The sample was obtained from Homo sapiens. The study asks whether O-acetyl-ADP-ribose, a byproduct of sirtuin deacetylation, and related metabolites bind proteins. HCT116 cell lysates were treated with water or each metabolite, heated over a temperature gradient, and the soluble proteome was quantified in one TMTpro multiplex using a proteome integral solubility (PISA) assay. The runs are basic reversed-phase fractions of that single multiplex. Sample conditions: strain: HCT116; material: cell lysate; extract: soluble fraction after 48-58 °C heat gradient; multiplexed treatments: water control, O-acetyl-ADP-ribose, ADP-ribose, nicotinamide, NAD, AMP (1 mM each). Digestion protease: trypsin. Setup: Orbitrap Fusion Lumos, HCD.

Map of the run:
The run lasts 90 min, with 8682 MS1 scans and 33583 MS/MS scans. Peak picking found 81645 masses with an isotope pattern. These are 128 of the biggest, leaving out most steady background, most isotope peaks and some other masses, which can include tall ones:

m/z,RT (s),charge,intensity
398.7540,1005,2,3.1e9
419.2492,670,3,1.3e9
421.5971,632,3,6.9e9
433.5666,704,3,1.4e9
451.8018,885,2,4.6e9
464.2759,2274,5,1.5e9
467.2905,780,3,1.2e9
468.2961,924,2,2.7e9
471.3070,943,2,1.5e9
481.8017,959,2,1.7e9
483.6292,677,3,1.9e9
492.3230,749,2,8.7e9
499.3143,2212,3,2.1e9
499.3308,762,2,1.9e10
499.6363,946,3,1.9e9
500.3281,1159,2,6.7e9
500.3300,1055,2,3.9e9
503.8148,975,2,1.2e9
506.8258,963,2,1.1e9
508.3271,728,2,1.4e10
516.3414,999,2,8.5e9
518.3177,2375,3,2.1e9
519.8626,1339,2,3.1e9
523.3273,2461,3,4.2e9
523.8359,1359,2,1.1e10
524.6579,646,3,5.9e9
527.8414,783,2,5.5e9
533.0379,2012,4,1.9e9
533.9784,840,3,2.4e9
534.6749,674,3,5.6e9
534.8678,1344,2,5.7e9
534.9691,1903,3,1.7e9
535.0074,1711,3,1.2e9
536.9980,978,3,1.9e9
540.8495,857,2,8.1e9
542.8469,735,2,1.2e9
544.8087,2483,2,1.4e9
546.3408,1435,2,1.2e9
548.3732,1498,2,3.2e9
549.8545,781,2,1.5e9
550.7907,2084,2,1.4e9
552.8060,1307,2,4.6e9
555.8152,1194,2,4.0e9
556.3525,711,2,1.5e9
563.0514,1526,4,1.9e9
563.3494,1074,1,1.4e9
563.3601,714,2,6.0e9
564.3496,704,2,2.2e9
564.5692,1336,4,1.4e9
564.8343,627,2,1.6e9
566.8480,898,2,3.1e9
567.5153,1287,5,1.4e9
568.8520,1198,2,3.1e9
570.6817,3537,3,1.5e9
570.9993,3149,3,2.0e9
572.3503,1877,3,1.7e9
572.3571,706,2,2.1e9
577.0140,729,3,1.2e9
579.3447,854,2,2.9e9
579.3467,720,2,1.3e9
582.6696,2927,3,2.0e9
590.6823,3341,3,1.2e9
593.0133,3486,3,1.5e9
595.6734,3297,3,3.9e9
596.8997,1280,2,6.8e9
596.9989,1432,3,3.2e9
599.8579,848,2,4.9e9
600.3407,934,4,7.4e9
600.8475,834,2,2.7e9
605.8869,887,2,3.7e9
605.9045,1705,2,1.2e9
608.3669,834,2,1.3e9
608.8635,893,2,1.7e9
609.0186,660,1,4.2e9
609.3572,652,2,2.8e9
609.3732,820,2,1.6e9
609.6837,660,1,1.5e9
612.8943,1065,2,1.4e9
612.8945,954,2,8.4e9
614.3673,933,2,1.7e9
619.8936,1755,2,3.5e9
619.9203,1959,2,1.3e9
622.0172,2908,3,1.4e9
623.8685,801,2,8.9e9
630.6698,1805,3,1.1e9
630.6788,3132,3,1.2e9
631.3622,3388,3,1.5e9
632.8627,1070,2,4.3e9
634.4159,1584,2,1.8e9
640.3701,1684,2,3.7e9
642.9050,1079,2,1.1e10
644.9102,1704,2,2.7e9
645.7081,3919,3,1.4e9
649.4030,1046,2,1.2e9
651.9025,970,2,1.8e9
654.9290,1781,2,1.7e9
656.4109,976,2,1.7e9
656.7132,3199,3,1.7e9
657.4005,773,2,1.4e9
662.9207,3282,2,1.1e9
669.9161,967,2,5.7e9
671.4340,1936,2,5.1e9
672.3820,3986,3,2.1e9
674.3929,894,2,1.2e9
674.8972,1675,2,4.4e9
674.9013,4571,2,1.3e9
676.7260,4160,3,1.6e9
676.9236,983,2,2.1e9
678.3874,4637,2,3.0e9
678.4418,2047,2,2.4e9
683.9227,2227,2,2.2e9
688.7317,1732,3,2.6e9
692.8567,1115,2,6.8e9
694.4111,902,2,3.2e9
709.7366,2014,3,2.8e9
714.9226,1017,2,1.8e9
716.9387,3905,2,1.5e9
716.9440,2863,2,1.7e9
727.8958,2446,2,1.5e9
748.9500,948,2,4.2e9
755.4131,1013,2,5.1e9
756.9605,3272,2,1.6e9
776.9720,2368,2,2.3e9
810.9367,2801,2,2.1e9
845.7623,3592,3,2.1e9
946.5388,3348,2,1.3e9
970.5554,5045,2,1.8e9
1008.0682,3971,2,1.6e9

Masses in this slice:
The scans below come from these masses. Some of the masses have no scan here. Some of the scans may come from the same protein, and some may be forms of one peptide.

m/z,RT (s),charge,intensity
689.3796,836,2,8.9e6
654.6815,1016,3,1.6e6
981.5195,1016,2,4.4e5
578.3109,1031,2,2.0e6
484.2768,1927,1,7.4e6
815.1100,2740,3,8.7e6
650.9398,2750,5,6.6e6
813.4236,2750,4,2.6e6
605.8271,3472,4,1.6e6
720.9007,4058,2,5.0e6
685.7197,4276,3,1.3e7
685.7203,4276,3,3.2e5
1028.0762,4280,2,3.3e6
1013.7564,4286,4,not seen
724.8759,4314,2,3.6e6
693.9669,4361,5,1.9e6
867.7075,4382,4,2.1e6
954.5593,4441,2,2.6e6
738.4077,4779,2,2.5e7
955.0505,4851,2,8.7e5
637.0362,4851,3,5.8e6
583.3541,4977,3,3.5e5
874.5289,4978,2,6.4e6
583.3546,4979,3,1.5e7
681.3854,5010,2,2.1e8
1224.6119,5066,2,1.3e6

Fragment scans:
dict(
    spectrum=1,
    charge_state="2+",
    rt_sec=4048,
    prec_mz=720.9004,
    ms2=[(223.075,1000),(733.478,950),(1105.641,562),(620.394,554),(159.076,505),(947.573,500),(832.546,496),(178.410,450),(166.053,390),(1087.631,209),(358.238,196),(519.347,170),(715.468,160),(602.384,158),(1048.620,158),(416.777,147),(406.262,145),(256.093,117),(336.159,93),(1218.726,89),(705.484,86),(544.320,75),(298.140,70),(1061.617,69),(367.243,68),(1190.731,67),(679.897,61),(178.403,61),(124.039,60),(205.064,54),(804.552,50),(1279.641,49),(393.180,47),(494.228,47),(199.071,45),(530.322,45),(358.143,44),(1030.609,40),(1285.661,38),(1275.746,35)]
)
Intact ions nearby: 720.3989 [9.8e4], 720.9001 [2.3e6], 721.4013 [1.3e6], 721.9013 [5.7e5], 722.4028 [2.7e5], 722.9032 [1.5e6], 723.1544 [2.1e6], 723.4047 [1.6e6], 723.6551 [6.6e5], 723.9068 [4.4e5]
Interpreted peaks:
166.053 y1
223.075 y2
336.159 y3
393.180 y4
494.228 y5
406.262 b1
519.347 b2
620.394 b3
733.478 b4
832.546 b5
947.573 b6
1048.620 b7
1105.641 b8
1218.726 b9
1275.746 b10
159.076 y2-64
205.064 y2-18
602.384 b3-18
715.468 b4-18
1030.609 b7-18
1087.631 b8-18
705.484 a4
804.552 a5
1190.731 a9
Putative peptide: (tmtpro)-TLTIVDTGIGM(ox), about even, 50% / (tmtpro)-TLTLVDTGIGM(ox), about even, 50%
Mass alone cannot separate the I and L versions.

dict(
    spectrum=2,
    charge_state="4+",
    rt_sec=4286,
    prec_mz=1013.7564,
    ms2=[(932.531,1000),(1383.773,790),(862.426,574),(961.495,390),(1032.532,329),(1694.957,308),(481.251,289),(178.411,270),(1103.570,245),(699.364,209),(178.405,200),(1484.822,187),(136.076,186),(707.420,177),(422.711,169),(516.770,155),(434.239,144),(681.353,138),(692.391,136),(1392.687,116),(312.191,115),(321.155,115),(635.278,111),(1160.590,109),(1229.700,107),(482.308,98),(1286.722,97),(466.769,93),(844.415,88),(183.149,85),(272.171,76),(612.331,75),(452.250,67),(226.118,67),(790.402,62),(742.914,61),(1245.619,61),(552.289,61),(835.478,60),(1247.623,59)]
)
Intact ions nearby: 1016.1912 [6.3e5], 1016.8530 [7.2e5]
Interpreted peaks:
272.171 y2
482.308 y4
707.420 y6
835.478 y8
932.531 y9
466.769 y9^2
1229.700 y12
1286.722 y13
1383.773 y14
692.391 y14^2
1484.822 y15
742.914 y15^2
1694.957 y17
612.331 b3
699.364 b4
862.426 b5
961.495 b6
1032.532 b7
1103.570 b8
1160.590 b9
1247.623 b10
681.353 b4-18
844.415 b5-18
226.118 QP internal
312.191 PIT internal
452.250 PGPSI internal
136.076 Imm-Y
Putative peptide: (tmtpro)-GSYSYVAAGSSGNDYDLM(ox)AQPITPGPSIPGAPQPIPR, almost certain, 99%

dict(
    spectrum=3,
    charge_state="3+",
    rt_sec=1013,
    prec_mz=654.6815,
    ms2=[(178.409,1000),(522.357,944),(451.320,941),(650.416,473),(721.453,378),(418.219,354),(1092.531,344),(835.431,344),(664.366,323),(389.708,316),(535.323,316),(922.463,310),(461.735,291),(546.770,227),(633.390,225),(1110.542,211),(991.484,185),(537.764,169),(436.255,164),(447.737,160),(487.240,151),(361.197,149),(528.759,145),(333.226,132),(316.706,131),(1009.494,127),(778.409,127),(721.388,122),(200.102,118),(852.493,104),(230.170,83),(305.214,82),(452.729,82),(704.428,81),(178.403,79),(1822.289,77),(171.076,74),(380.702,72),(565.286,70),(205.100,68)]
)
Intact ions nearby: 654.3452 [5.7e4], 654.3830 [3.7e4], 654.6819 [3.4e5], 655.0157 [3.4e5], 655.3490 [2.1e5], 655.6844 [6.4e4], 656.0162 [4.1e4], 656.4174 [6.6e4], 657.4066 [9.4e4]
Interpreted peaks:
451.320 y1
522.357 y2
650.416 y3
721.453 y4
852.493 y5
436.255 b1
535.323 b2
664.366 b3
721.388 b4
778.409 b5
835.431 b6
922.463 b7
1009.494 b8
1110.542 b9
633.390 y3-17
704.428 y4-17
991.484 b8-18
1092.531 b9-18
200.102 AQ internal
305.214 cleaved tag
Putative peptide: (tmtpro)-MVEGGGSSTMAQAK(tmtpro), almost certain, 99%

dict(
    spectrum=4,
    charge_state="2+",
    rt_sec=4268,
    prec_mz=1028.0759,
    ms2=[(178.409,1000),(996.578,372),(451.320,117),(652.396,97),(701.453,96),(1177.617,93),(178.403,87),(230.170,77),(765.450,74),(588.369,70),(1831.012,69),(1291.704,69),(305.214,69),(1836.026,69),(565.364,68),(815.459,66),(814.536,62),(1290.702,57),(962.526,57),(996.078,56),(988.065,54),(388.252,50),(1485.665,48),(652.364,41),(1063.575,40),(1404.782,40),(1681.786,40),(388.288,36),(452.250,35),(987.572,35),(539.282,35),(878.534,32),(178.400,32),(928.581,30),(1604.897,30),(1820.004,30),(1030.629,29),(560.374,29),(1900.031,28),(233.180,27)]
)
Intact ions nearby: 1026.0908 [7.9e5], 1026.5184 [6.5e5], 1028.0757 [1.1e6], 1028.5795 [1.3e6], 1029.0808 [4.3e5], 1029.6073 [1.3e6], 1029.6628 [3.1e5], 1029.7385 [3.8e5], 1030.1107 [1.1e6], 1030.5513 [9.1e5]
Interpreted peaks:
451.320 y1
565.364 y2
652.396 y3
815.459 y4
962.526 y5
1063.575 y6
1177.617 y7
1290.702 y8
452.250 b1
539.282 b2
652.364 b3
765.450 b4
878.534 b5
588.369 b3-64
701.453 b4-64
814.536 b5-64
928.581 b6-64
996.078 precursor-64^2
305.214 cleaved tag
1291.704 y8 isotope
Putative peptide: (tmtpro)-M(ox)SLIINTFYSNK(tmtpro), almost certain, 99%

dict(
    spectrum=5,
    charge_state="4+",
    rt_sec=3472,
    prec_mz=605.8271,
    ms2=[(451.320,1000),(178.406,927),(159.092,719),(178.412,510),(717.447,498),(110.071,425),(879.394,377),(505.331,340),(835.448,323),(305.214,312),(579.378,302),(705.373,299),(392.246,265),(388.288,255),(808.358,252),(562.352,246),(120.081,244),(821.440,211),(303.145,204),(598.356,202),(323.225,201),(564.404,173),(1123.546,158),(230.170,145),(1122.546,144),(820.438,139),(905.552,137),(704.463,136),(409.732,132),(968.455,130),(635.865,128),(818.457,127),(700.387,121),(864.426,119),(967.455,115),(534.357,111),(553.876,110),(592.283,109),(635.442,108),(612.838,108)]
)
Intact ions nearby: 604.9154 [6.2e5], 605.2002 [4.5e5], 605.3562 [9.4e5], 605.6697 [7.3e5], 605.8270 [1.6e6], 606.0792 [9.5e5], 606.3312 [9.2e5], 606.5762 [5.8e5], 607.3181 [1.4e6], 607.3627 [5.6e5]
Interpreted peaks:
303.145 y2
905.552 y5
635.865 y8^2
700.387 y9^2
392.246 b1
505.331 b2
835.448 b5
110.071 Imm-H
120.081 Imm-F
159.092 Imm-W
305.214 cleaved tag
Putative peptide: (tmtpro)-SLTNDWEDHLAVK(tmtpro)HF, almost certain, 99%

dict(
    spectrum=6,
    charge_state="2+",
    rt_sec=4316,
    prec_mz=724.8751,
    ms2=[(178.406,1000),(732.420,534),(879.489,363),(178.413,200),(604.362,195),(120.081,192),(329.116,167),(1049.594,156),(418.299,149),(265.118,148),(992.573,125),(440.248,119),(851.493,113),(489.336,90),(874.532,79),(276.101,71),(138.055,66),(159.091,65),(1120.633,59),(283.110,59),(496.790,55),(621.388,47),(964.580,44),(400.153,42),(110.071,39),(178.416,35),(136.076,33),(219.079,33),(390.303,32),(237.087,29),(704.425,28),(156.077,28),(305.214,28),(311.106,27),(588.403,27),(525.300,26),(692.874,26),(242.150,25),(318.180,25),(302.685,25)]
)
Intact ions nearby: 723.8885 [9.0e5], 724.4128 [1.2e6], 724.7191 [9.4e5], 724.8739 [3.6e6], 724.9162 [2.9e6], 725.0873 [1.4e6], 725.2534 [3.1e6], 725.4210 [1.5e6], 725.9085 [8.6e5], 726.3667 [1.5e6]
Interpreted peaks:
329.116 y2
400.153 y3
418.299 b1
489.336 b2
604.362 b3
732.420 b4
879.489 b5
992.573 b6
1049.594 b7
1120.633 b8
265.118 y2-64
311.106 y2-18
390.303 a1
704.425 a4
851.493 a5
964.580 a6
692.874 precursor-64^2
219.079 AM(ox) internal
242.150 LGA internal
276.101 GAM(ox) internal
318.180 FLG internal
120.081 Imm-F
136.076 Imm-Y
305.214 cleaved tag
Putative peptide: (tmtpro)-IADQFLGAM(ox)Y, almost certain, 99%

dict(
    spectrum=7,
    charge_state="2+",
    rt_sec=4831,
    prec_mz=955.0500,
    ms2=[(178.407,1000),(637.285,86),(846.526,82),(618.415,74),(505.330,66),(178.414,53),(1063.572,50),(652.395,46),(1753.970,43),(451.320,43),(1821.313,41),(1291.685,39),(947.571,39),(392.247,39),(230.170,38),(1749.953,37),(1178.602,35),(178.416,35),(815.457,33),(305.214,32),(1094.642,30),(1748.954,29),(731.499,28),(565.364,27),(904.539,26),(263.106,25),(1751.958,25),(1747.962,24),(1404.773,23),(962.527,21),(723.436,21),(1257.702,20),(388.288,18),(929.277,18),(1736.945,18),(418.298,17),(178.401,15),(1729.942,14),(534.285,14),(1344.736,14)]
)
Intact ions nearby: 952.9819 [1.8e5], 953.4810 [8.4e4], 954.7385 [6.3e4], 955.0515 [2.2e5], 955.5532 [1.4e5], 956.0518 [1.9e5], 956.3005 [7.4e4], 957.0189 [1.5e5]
Against scan 4, the neutral mass is about 146.05 Da lighter. Shared peaks include that scan's y1, y2, y3, y4, y5 and y6.
Interpreted peaks:
451.320 y1
565.364 y2
652.395 y3
815.457 y4
962.527 y5
1063.572 y6
1178.602 y7
1291.685 y8
1404.773 y9
392.247 b1
505.330 b2
618.415 b3
731.499 b4
846.526 b5
947.571 b6
1094.642 b7
1257.702 b8
1344.736 b9
305.214 cleaved tag
Putative peptide: (tmtpro)-SLIIN(deam)TFYSNK(tmtpro), almost certain, 99%

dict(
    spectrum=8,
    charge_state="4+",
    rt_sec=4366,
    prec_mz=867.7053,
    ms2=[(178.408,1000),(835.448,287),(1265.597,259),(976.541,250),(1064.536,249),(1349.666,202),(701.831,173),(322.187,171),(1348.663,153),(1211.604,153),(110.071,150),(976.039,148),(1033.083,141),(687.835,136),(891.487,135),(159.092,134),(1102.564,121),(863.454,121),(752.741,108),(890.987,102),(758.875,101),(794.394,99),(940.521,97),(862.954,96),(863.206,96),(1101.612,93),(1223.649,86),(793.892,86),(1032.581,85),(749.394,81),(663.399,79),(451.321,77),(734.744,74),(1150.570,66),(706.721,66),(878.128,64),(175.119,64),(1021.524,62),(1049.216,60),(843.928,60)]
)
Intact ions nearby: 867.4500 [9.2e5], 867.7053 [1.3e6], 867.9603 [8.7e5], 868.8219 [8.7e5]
Interpreted peaks:
175.119 y1
322.187 y2
749.394 y6
1064.536 y9
1211.604 y10
1348.663 y11
890.987 y12^2
940.521 y13^2
976.039 y14^2
1032.581 y15^2
835.448 b5
1021.524 b6
1150.570 b7
1265.597 b8
701.831 b9^2
793.892 b11^2
706.721 b13^3
862.954 precursor-17^4
110.071 Imm-H
159.092 Imm-W
794.394 b11^2 isotope
863.206 precursor-17^4 isotope
863.454 precursor-17^4 2nd isotope
891.487 y12^2 isotope
976.541 y14^2 isotope
1033.083 y15^2 isotope
1349.666 y11 isotope
Putative peptide: (tmtpro)-SLTNDWEDHLAVK(tmtpro)HFSVEGQLEFR as its M+2 isotope, almost certain, 99%

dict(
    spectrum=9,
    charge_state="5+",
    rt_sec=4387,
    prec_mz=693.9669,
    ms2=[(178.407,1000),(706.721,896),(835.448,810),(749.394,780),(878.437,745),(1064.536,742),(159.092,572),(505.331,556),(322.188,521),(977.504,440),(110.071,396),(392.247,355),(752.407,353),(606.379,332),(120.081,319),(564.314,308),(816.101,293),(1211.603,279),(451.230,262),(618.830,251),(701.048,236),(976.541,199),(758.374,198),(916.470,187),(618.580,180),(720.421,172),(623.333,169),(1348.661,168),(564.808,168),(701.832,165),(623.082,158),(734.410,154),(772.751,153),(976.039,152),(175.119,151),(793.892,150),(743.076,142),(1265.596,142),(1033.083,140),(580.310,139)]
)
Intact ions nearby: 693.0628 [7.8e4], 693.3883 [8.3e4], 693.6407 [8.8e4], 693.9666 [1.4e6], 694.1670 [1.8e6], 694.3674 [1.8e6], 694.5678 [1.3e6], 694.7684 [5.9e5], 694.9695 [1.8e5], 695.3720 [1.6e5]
Against scan 5, this peptide measures about 1045.52 Da heavier. Recurring here: that scan's b1, b2 and b5. Moved by the same mass: scan 5's y2 to 1348.661 (y11 here).
Interpreted peaks:
175.119 y1
322.188 y2
451.230 y3
564.314 y4
749.394 y6
878.437 y7
977.504 y8
1064.536 y9
1211.603 y10
1348.661 y11
976.039 y14^2
734.410 y16^3
772.751 y17^3
392.247 b1
505.331 b2
606.379 b3
720.421 b4
835.448 b5
1265.596 b8
701.832 b9^2
758.374 b10^2
793.892 b11^2
706.721 b13^3
752.407 b14^3
110.071 Imm-H
120.081 Imm-F
159.092 Imm-W
976.541 y14^2 isotope
Putative peptide: (tmtpro)-SLTNDWEDHLAVK(tmtpro)HFSVEGQLEFR, almost certain, 99%

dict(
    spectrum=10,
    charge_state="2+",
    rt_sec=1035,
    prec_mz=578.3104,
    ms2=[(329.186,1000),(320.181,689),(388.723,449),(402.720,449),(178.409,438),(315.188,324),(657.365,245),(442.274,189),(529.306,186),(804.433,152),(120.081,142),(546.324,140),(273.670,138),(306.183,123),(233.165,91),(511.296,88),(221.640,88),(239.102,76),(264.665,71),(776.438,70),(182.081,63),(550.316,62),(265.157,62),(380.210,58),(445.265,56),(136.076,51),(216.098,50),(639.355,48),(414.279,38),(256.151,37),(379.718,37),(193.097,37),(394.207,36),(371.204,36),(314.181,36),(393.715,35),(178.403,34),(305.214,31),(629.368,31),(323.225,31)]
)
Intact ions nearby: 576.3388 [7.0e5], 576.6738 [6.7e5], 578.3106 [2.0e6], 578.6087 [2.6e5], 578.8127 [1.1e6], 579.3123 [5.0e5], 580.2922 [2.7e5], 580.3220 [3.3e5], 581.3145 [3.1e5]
Interpreted peaks:
182.081 y1
239.102 y2
442.274 b1
529.306 b2
657.365 b3
804.433 b4
402.720 b4^2
511.296 b2-18
639.355 b3-18
393.715 b4-18^2
394.207 b4-17^2
414.279 a1
629.368 a3
776.438 a4
120.081 Imm-F
136.076 Imm-Y
305.214 cleaved tag
Putative peptide: (tmtpro)-HSQFIGY, about even, 50% / (tmtpro)-HSQFLGY, about even, 50%
Mass alone cannot separate the I and L versions.

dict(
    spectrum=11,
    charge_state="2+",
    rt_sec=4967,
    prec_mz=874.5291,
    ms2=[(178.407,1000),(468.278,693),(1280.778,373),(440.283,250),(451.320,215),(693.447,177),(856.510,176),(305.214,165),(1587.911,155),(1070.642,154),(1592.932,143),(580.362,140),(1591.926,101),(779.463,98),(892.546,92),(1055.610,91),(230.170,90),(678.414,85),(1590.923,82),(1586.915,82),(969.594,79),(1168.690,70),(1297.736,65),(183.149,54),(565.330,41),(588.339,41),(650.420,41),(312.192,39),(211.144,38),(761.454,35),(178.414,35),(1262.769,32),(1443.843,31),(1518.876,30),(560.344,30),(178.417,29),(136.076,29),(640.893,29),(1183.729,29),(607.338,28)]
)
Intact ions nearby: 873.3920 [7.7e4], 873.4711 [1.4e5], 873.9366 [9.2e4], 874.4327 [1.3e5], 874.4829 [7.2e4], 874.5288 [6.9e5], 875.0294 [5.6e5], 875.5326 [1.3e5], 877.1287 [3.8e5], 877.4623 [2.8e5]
Interpreted peaks:
451.320 y1
580.362 y2
693.447 y3
856.510 y4
969.594 y5
1070.642 y6
1183.729 y7
1280.778 y8
640.893 y8^2
468.278 b1
565.330 b2
678.414 b3
779.463 b4
892.546 b5
1055.610 b6
1168.690 b7
1297.736 b8
1262.769 y8-18
761.454 b4-18
440.283 a1
650.420 a3
183.149 PI-28 internal
211.144 PI internal
312.192 PIT internal
588.339 PITLY internal
136.076 Imm-Y
305.214 cleaved tag
Putative peptide: (tmtpro)-YPITLYLEK(tmtpro), almost certain, 99%

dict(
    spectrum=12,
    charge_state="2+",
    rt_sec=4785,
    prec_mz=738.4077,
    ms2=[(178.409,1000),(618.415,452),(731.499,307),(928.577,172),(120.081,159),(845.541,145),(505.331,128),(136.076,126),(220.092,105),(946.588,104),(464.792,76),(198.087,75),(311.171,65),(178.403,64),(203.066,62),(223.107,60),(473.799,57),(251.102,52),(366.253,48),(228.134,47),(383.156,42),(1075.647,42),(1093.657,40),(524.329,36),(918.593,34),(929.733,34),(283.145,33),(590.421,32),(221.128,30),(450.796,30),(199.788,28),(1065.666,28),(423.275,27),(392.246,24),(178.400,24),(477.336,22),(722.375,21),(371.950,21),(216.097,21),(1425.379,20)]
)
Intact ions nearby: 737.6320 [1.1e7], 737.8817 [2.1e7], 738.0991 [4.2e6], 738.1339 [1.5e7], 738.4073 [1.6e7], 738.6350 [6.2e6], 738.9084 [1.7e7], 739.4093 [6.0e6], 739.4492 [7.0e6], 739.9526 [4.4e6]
Against scan 7, this peptide measures about 433.28 Da lighter. Recurring here: that scan's b1, b2, b3 and b4.
Interpreted peaks:
220.092 y2
383.156 y3
392.246 b1
505.331 b2
618.415 b3
731.499 b4
845.541 b5
946.588 b6
1093.657 b7
203.066 y2-17
928.577 b6-18
1075.647 b7-18
477.336 a2
590.421 a3
918.593 a6
1065.666 a7
198.087 NT-18 internal
216.097 NT internal
223.107 YS-28 internal
228.134 IN internal
251.102 YS internal
120.081 Imm-F
136.076 Imm-Y
Putative peptide: (tmtpro)-SLIINTFYSN, almost certain, 99%

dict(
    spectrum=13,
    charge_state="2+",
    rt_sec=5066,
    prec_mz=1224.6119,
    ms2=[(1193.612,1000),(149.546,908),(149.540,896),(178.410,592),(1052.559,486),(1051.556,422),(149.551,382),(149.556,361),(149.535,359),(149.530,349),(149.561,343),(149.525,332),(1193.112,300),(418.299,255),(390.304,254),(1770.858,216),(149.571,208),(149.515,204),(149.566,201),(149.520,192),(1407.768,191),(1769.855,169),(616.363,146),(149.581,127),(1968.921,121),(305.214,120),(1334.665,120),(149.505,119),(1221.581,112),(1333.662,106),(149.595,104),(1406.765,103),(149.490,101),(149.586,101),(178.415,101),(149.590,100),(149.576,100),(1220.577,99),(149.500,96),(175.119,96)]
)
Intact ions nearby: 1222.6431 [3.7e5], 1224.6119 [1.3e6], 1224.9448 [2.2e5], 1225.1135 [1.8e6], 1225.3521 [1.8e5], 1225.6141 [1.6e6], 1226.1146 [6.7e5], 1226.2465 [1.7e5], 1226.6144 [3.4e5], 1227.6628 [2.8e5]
Interpreted peaks:
175.119 y1
1051.556 y8
1406.765 y11
418.299 b1
616.363 b3-64
1220.577 b8-64
1333.662 b9-64
390.304 a1
305.214 cleaved tag
1052.559 y8 isotope
1221.581 b8-64 isotope
1334.665 b9-64 isotope
Putative peptide: (tmtpro)-IM(ox)DSC(cam)DELIPEYLNFIR, more likely than not, 65%

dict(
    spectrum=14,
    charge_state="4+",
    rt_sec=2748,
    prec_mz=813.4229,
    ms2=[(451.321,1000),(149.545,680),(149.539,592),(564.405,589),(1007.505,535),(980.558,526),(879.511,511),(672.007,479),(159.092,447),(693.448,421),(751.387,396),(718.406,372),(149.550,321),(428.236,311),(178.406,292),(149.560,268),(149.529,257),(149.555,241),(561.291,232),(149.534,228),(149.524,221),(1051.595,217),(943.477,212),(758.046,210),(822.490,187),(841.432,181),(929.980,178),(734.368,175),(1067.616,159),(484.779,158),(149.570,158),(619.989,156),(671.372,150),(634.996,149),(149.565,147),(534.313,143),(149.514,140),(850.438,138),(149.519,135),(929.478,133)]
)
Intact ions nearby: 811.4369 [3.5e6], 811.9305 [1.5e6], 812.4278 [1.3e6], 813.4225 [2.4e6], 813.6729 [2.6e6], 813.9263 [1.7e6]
Interpreted peaks:
451.321 y1
564.405 y2
693.448 y3
822.490 y4
879.511 y5
980.558 y6
1051.595 y7
718.406 b5
428.236 b6^2
484.779 b7^2
1067.616 b8
534.313 b8^2
671.372 b10^2
751.387 b11^2
850.438 b13^2
943.477 b14^2
1007.505 b15^2
672.007 b15^3
841.432 b13-18^2
159.092 Imm-W
Putative peptide: (tmtpro)-VAAGDHLVHHC(cam)PTWQWATGEELK(tmtpro), almost certain, 99%

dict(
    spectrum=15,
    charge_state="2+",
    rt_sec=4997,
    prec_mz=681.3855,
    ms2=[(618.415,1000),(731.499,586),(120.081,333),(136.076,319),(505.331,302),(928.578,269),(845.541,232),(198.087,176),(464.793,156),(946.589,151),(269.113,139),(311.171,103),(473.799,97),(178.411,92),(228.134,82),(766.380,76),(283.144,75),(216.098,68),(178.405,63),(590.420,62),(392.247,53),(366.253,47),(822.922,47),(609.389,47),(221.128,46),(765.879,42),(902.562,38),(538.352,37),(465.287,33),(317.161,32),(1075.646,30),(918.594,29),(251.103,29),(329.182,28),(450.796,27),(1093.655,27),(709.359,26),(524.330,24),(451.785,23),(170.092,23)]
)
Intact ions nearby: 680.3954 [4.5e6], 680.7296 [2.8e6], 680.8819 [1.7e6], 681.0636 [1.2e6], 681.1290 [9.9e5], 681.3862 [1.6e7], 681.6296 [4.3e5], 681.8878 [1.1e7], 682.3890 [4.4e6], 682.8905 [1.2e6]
Against scan 12, this peptide measures about 114.04 Da lighter. The peaks in common include scan 12's b1, b2, b3, b4, b5, b6 and b7. Shifted by that mass: scan 12's y3 to 269.113 (y2 here).
Interpreted peaks:
269.113 y2
392.247 b1
505.331 b2
618.415 b3
731.499 b4
845.541 b5
946.589 b6
1093.655 b7
251.103 y2-18
928.578 b6-18
1075.646 b7-18
590.420 a3
918.594 a6
198.087 NT-18 internal
216.098 NT internal
228.134 IN internal
311.171 INT-18 internal
329.182 INT internal
120.081 Imm-F
136.076 Imm-Y
Putative peptide: (tmtpro)-SLIINTFYS, almost certain, 99%

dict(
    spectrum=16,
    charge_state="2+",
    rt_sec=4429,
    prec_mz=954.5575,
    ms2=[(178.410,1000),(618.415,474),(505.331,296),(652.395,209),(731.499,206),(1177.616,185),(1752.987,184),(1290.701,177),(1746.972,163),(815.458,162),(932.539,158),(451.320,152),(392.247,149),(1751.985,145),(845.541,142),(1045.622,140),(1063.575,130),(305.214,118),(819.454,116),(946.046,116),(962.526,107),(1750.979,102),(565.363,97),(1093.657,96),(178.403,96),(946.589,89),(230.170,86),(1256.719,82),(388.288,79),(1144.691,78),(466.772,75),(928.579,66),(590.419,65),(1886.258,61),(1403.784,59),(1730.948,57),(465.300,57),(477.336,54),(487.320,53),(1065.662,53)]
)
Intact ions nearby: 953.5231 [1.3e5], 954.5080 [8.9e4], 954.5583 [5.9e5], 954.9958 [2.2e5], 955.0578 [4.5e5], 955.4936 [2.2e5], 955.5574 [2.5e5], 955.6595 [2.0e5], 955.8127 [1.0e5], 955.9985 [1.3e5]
Against scan 7, the neutral mass is about 0.98 Da lighter. The peaks in common include scan 7's b3, b4, y1, y2, y3, y4, y5 and y6. Shifted by that mass: that scan's b5 to 845.541, b6 to 946.589, b7 to 1093.657, b8 to 1256.719, y7 to 1177.616.
Interpreted peaks:
451.320 y1
565.363 y2
652.395 y3
815.458 y4
962.526 y5
1063.575 y6
1177.616 y7
1290.701 y8
1403.784 y9
392.247 b1
505.331 b2
618.415 b3
731.499 b4
845.541 b5
946.589 b6
1093.657 b7
1256.719 b8
487.320 b2-18
928.579 b6-18
477.336 a2
590.419 a3
1065.662 a7
946.046 precursor-17^2
305.214 cleaved tag
Putative peptide: (tmtpro)-SLIINTFYSNK(tmtpro), almost certain, 99%

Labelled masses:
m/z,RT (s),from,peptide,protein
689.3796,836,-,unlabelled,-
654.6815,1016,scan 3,(tmtpro)-MVEGGGSSTMAQAK(tmtpro),UROD
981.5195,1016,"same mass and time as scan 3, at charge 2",(tmtpro)-MVEGGGSSTMAQAK(tmtpro),UROD
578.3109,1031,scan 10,(tmtpro)-HSQFIGY (I or L uncertain),HSP90AB1 (or a close relative)
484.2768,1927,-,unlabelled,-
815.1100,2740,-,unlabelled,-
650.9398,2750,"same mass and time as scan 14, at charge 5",(tmtpro)-VAAGDHLVHHC(cam)PTWQWATGEELK(tmtpro),ATG3
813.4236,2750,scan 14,(tmtpro)-VAAGDHLVHHC(cam)PTWQWATGEELK(tmtpro),ATG3
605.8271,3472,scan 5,(tmtpro)-SLTNDWEDHLAVK(tmtpro)HF,HSP90AB1 (or a close relative)
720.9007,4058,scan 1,(tmtpro)-TLTIVDTGIGM(ox) (I or L uncertain),HSP90AB1 (or a close relative)
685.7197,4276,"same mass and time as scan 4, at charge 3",(tmtpro)-M(ox)SLIINTFYSNK(tmtpro),HSP90AB1 (or a close relative)
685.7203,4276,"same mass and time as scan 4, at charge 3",(tmtpro)-M(ox)SLIINTFYSNK(tmtpro),HSP90AB1 (or a close relative)
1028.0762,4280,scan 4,(tmtpro)-M(ox)SLIINTFYSNK(tmtpro),HSP90AB1 (or a close relative)
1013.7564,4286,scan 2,(tmtpro)-GSYSYVAAGSSGNDYDLM(ox)AQPITPGPSIPGAPQPIPR,KDM1A
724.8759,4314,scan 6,(tmtpro)-IADQFLGAM(ox)Y,KDM1A
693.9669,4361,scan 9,(tmtpro)-SLTNDWEDHLAVK(tmtpro)HFSVEGQLEFR,HSP90AB1 (or a close relative)
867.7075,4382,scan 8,(tmtpro)-SLTNDWEDHLAVK(tmtpro)HFSVEGQLEFR as its M+2 isotope,HSP90AB1 (or a close relative)
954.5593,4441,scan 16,(tmtpro)-SLIINTFYSNK(tmtpro),HSP90AB1 (or a close relative)
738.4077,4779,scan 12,(tmtpro)-SLIINTFYSN,HSP90AB1 (or a close relative)
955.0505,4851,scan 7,(tmtpro)-SLIIN(deam)TFYSNK(tmtpro),HSP90AB1 (or a close relative)
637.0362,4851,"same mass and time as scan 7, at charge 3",(tmtpro)-SLIIN(deam)TFYSNK(tmtpro),HSP90AB1 (or a close relative)
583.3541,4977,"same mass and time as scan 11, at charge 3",(tmtpro)-YPITLYLEK(tmtpro),HSP90AB1 (or a close relative)
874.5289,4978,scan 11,(tmtpro)-YPITLYLEK(tmtpro),HSP90AB1 (or a close relative)
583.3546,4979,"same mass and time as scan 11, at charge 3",(tmtpro)-YPITLYLEK(tmtpro),HSP90AB1 (or a close relative)
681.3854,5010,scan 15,(tmtpro)-SLIINTFYS,HSP90AB1 (or a close relative)
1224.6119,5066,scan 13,(tmtpro)-IM(ox)DSC(cam)DELIPEYLNFIR (uncertain),"HSP90AB1, if the peptide is right"

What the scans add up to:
- Scans 1, 4, 5, 7, 8, 9, 10, 11, 12, 15 and 16: 9 peptides of Heat shock protein HSP 90-beta (HSP90AB1, P08238). These scans cover residues 25-36, 83-93, 205-219 and 307-330 of its 724 residues. Each could also come from a close relative. Scan 13 may belong here too.
- Scans 2 and 6: 2 peptides of Lysine-specific histone demethylase 1A (KDM1A, O60341). These scans cover residues 759-795 and 825-834 of its 852 residues.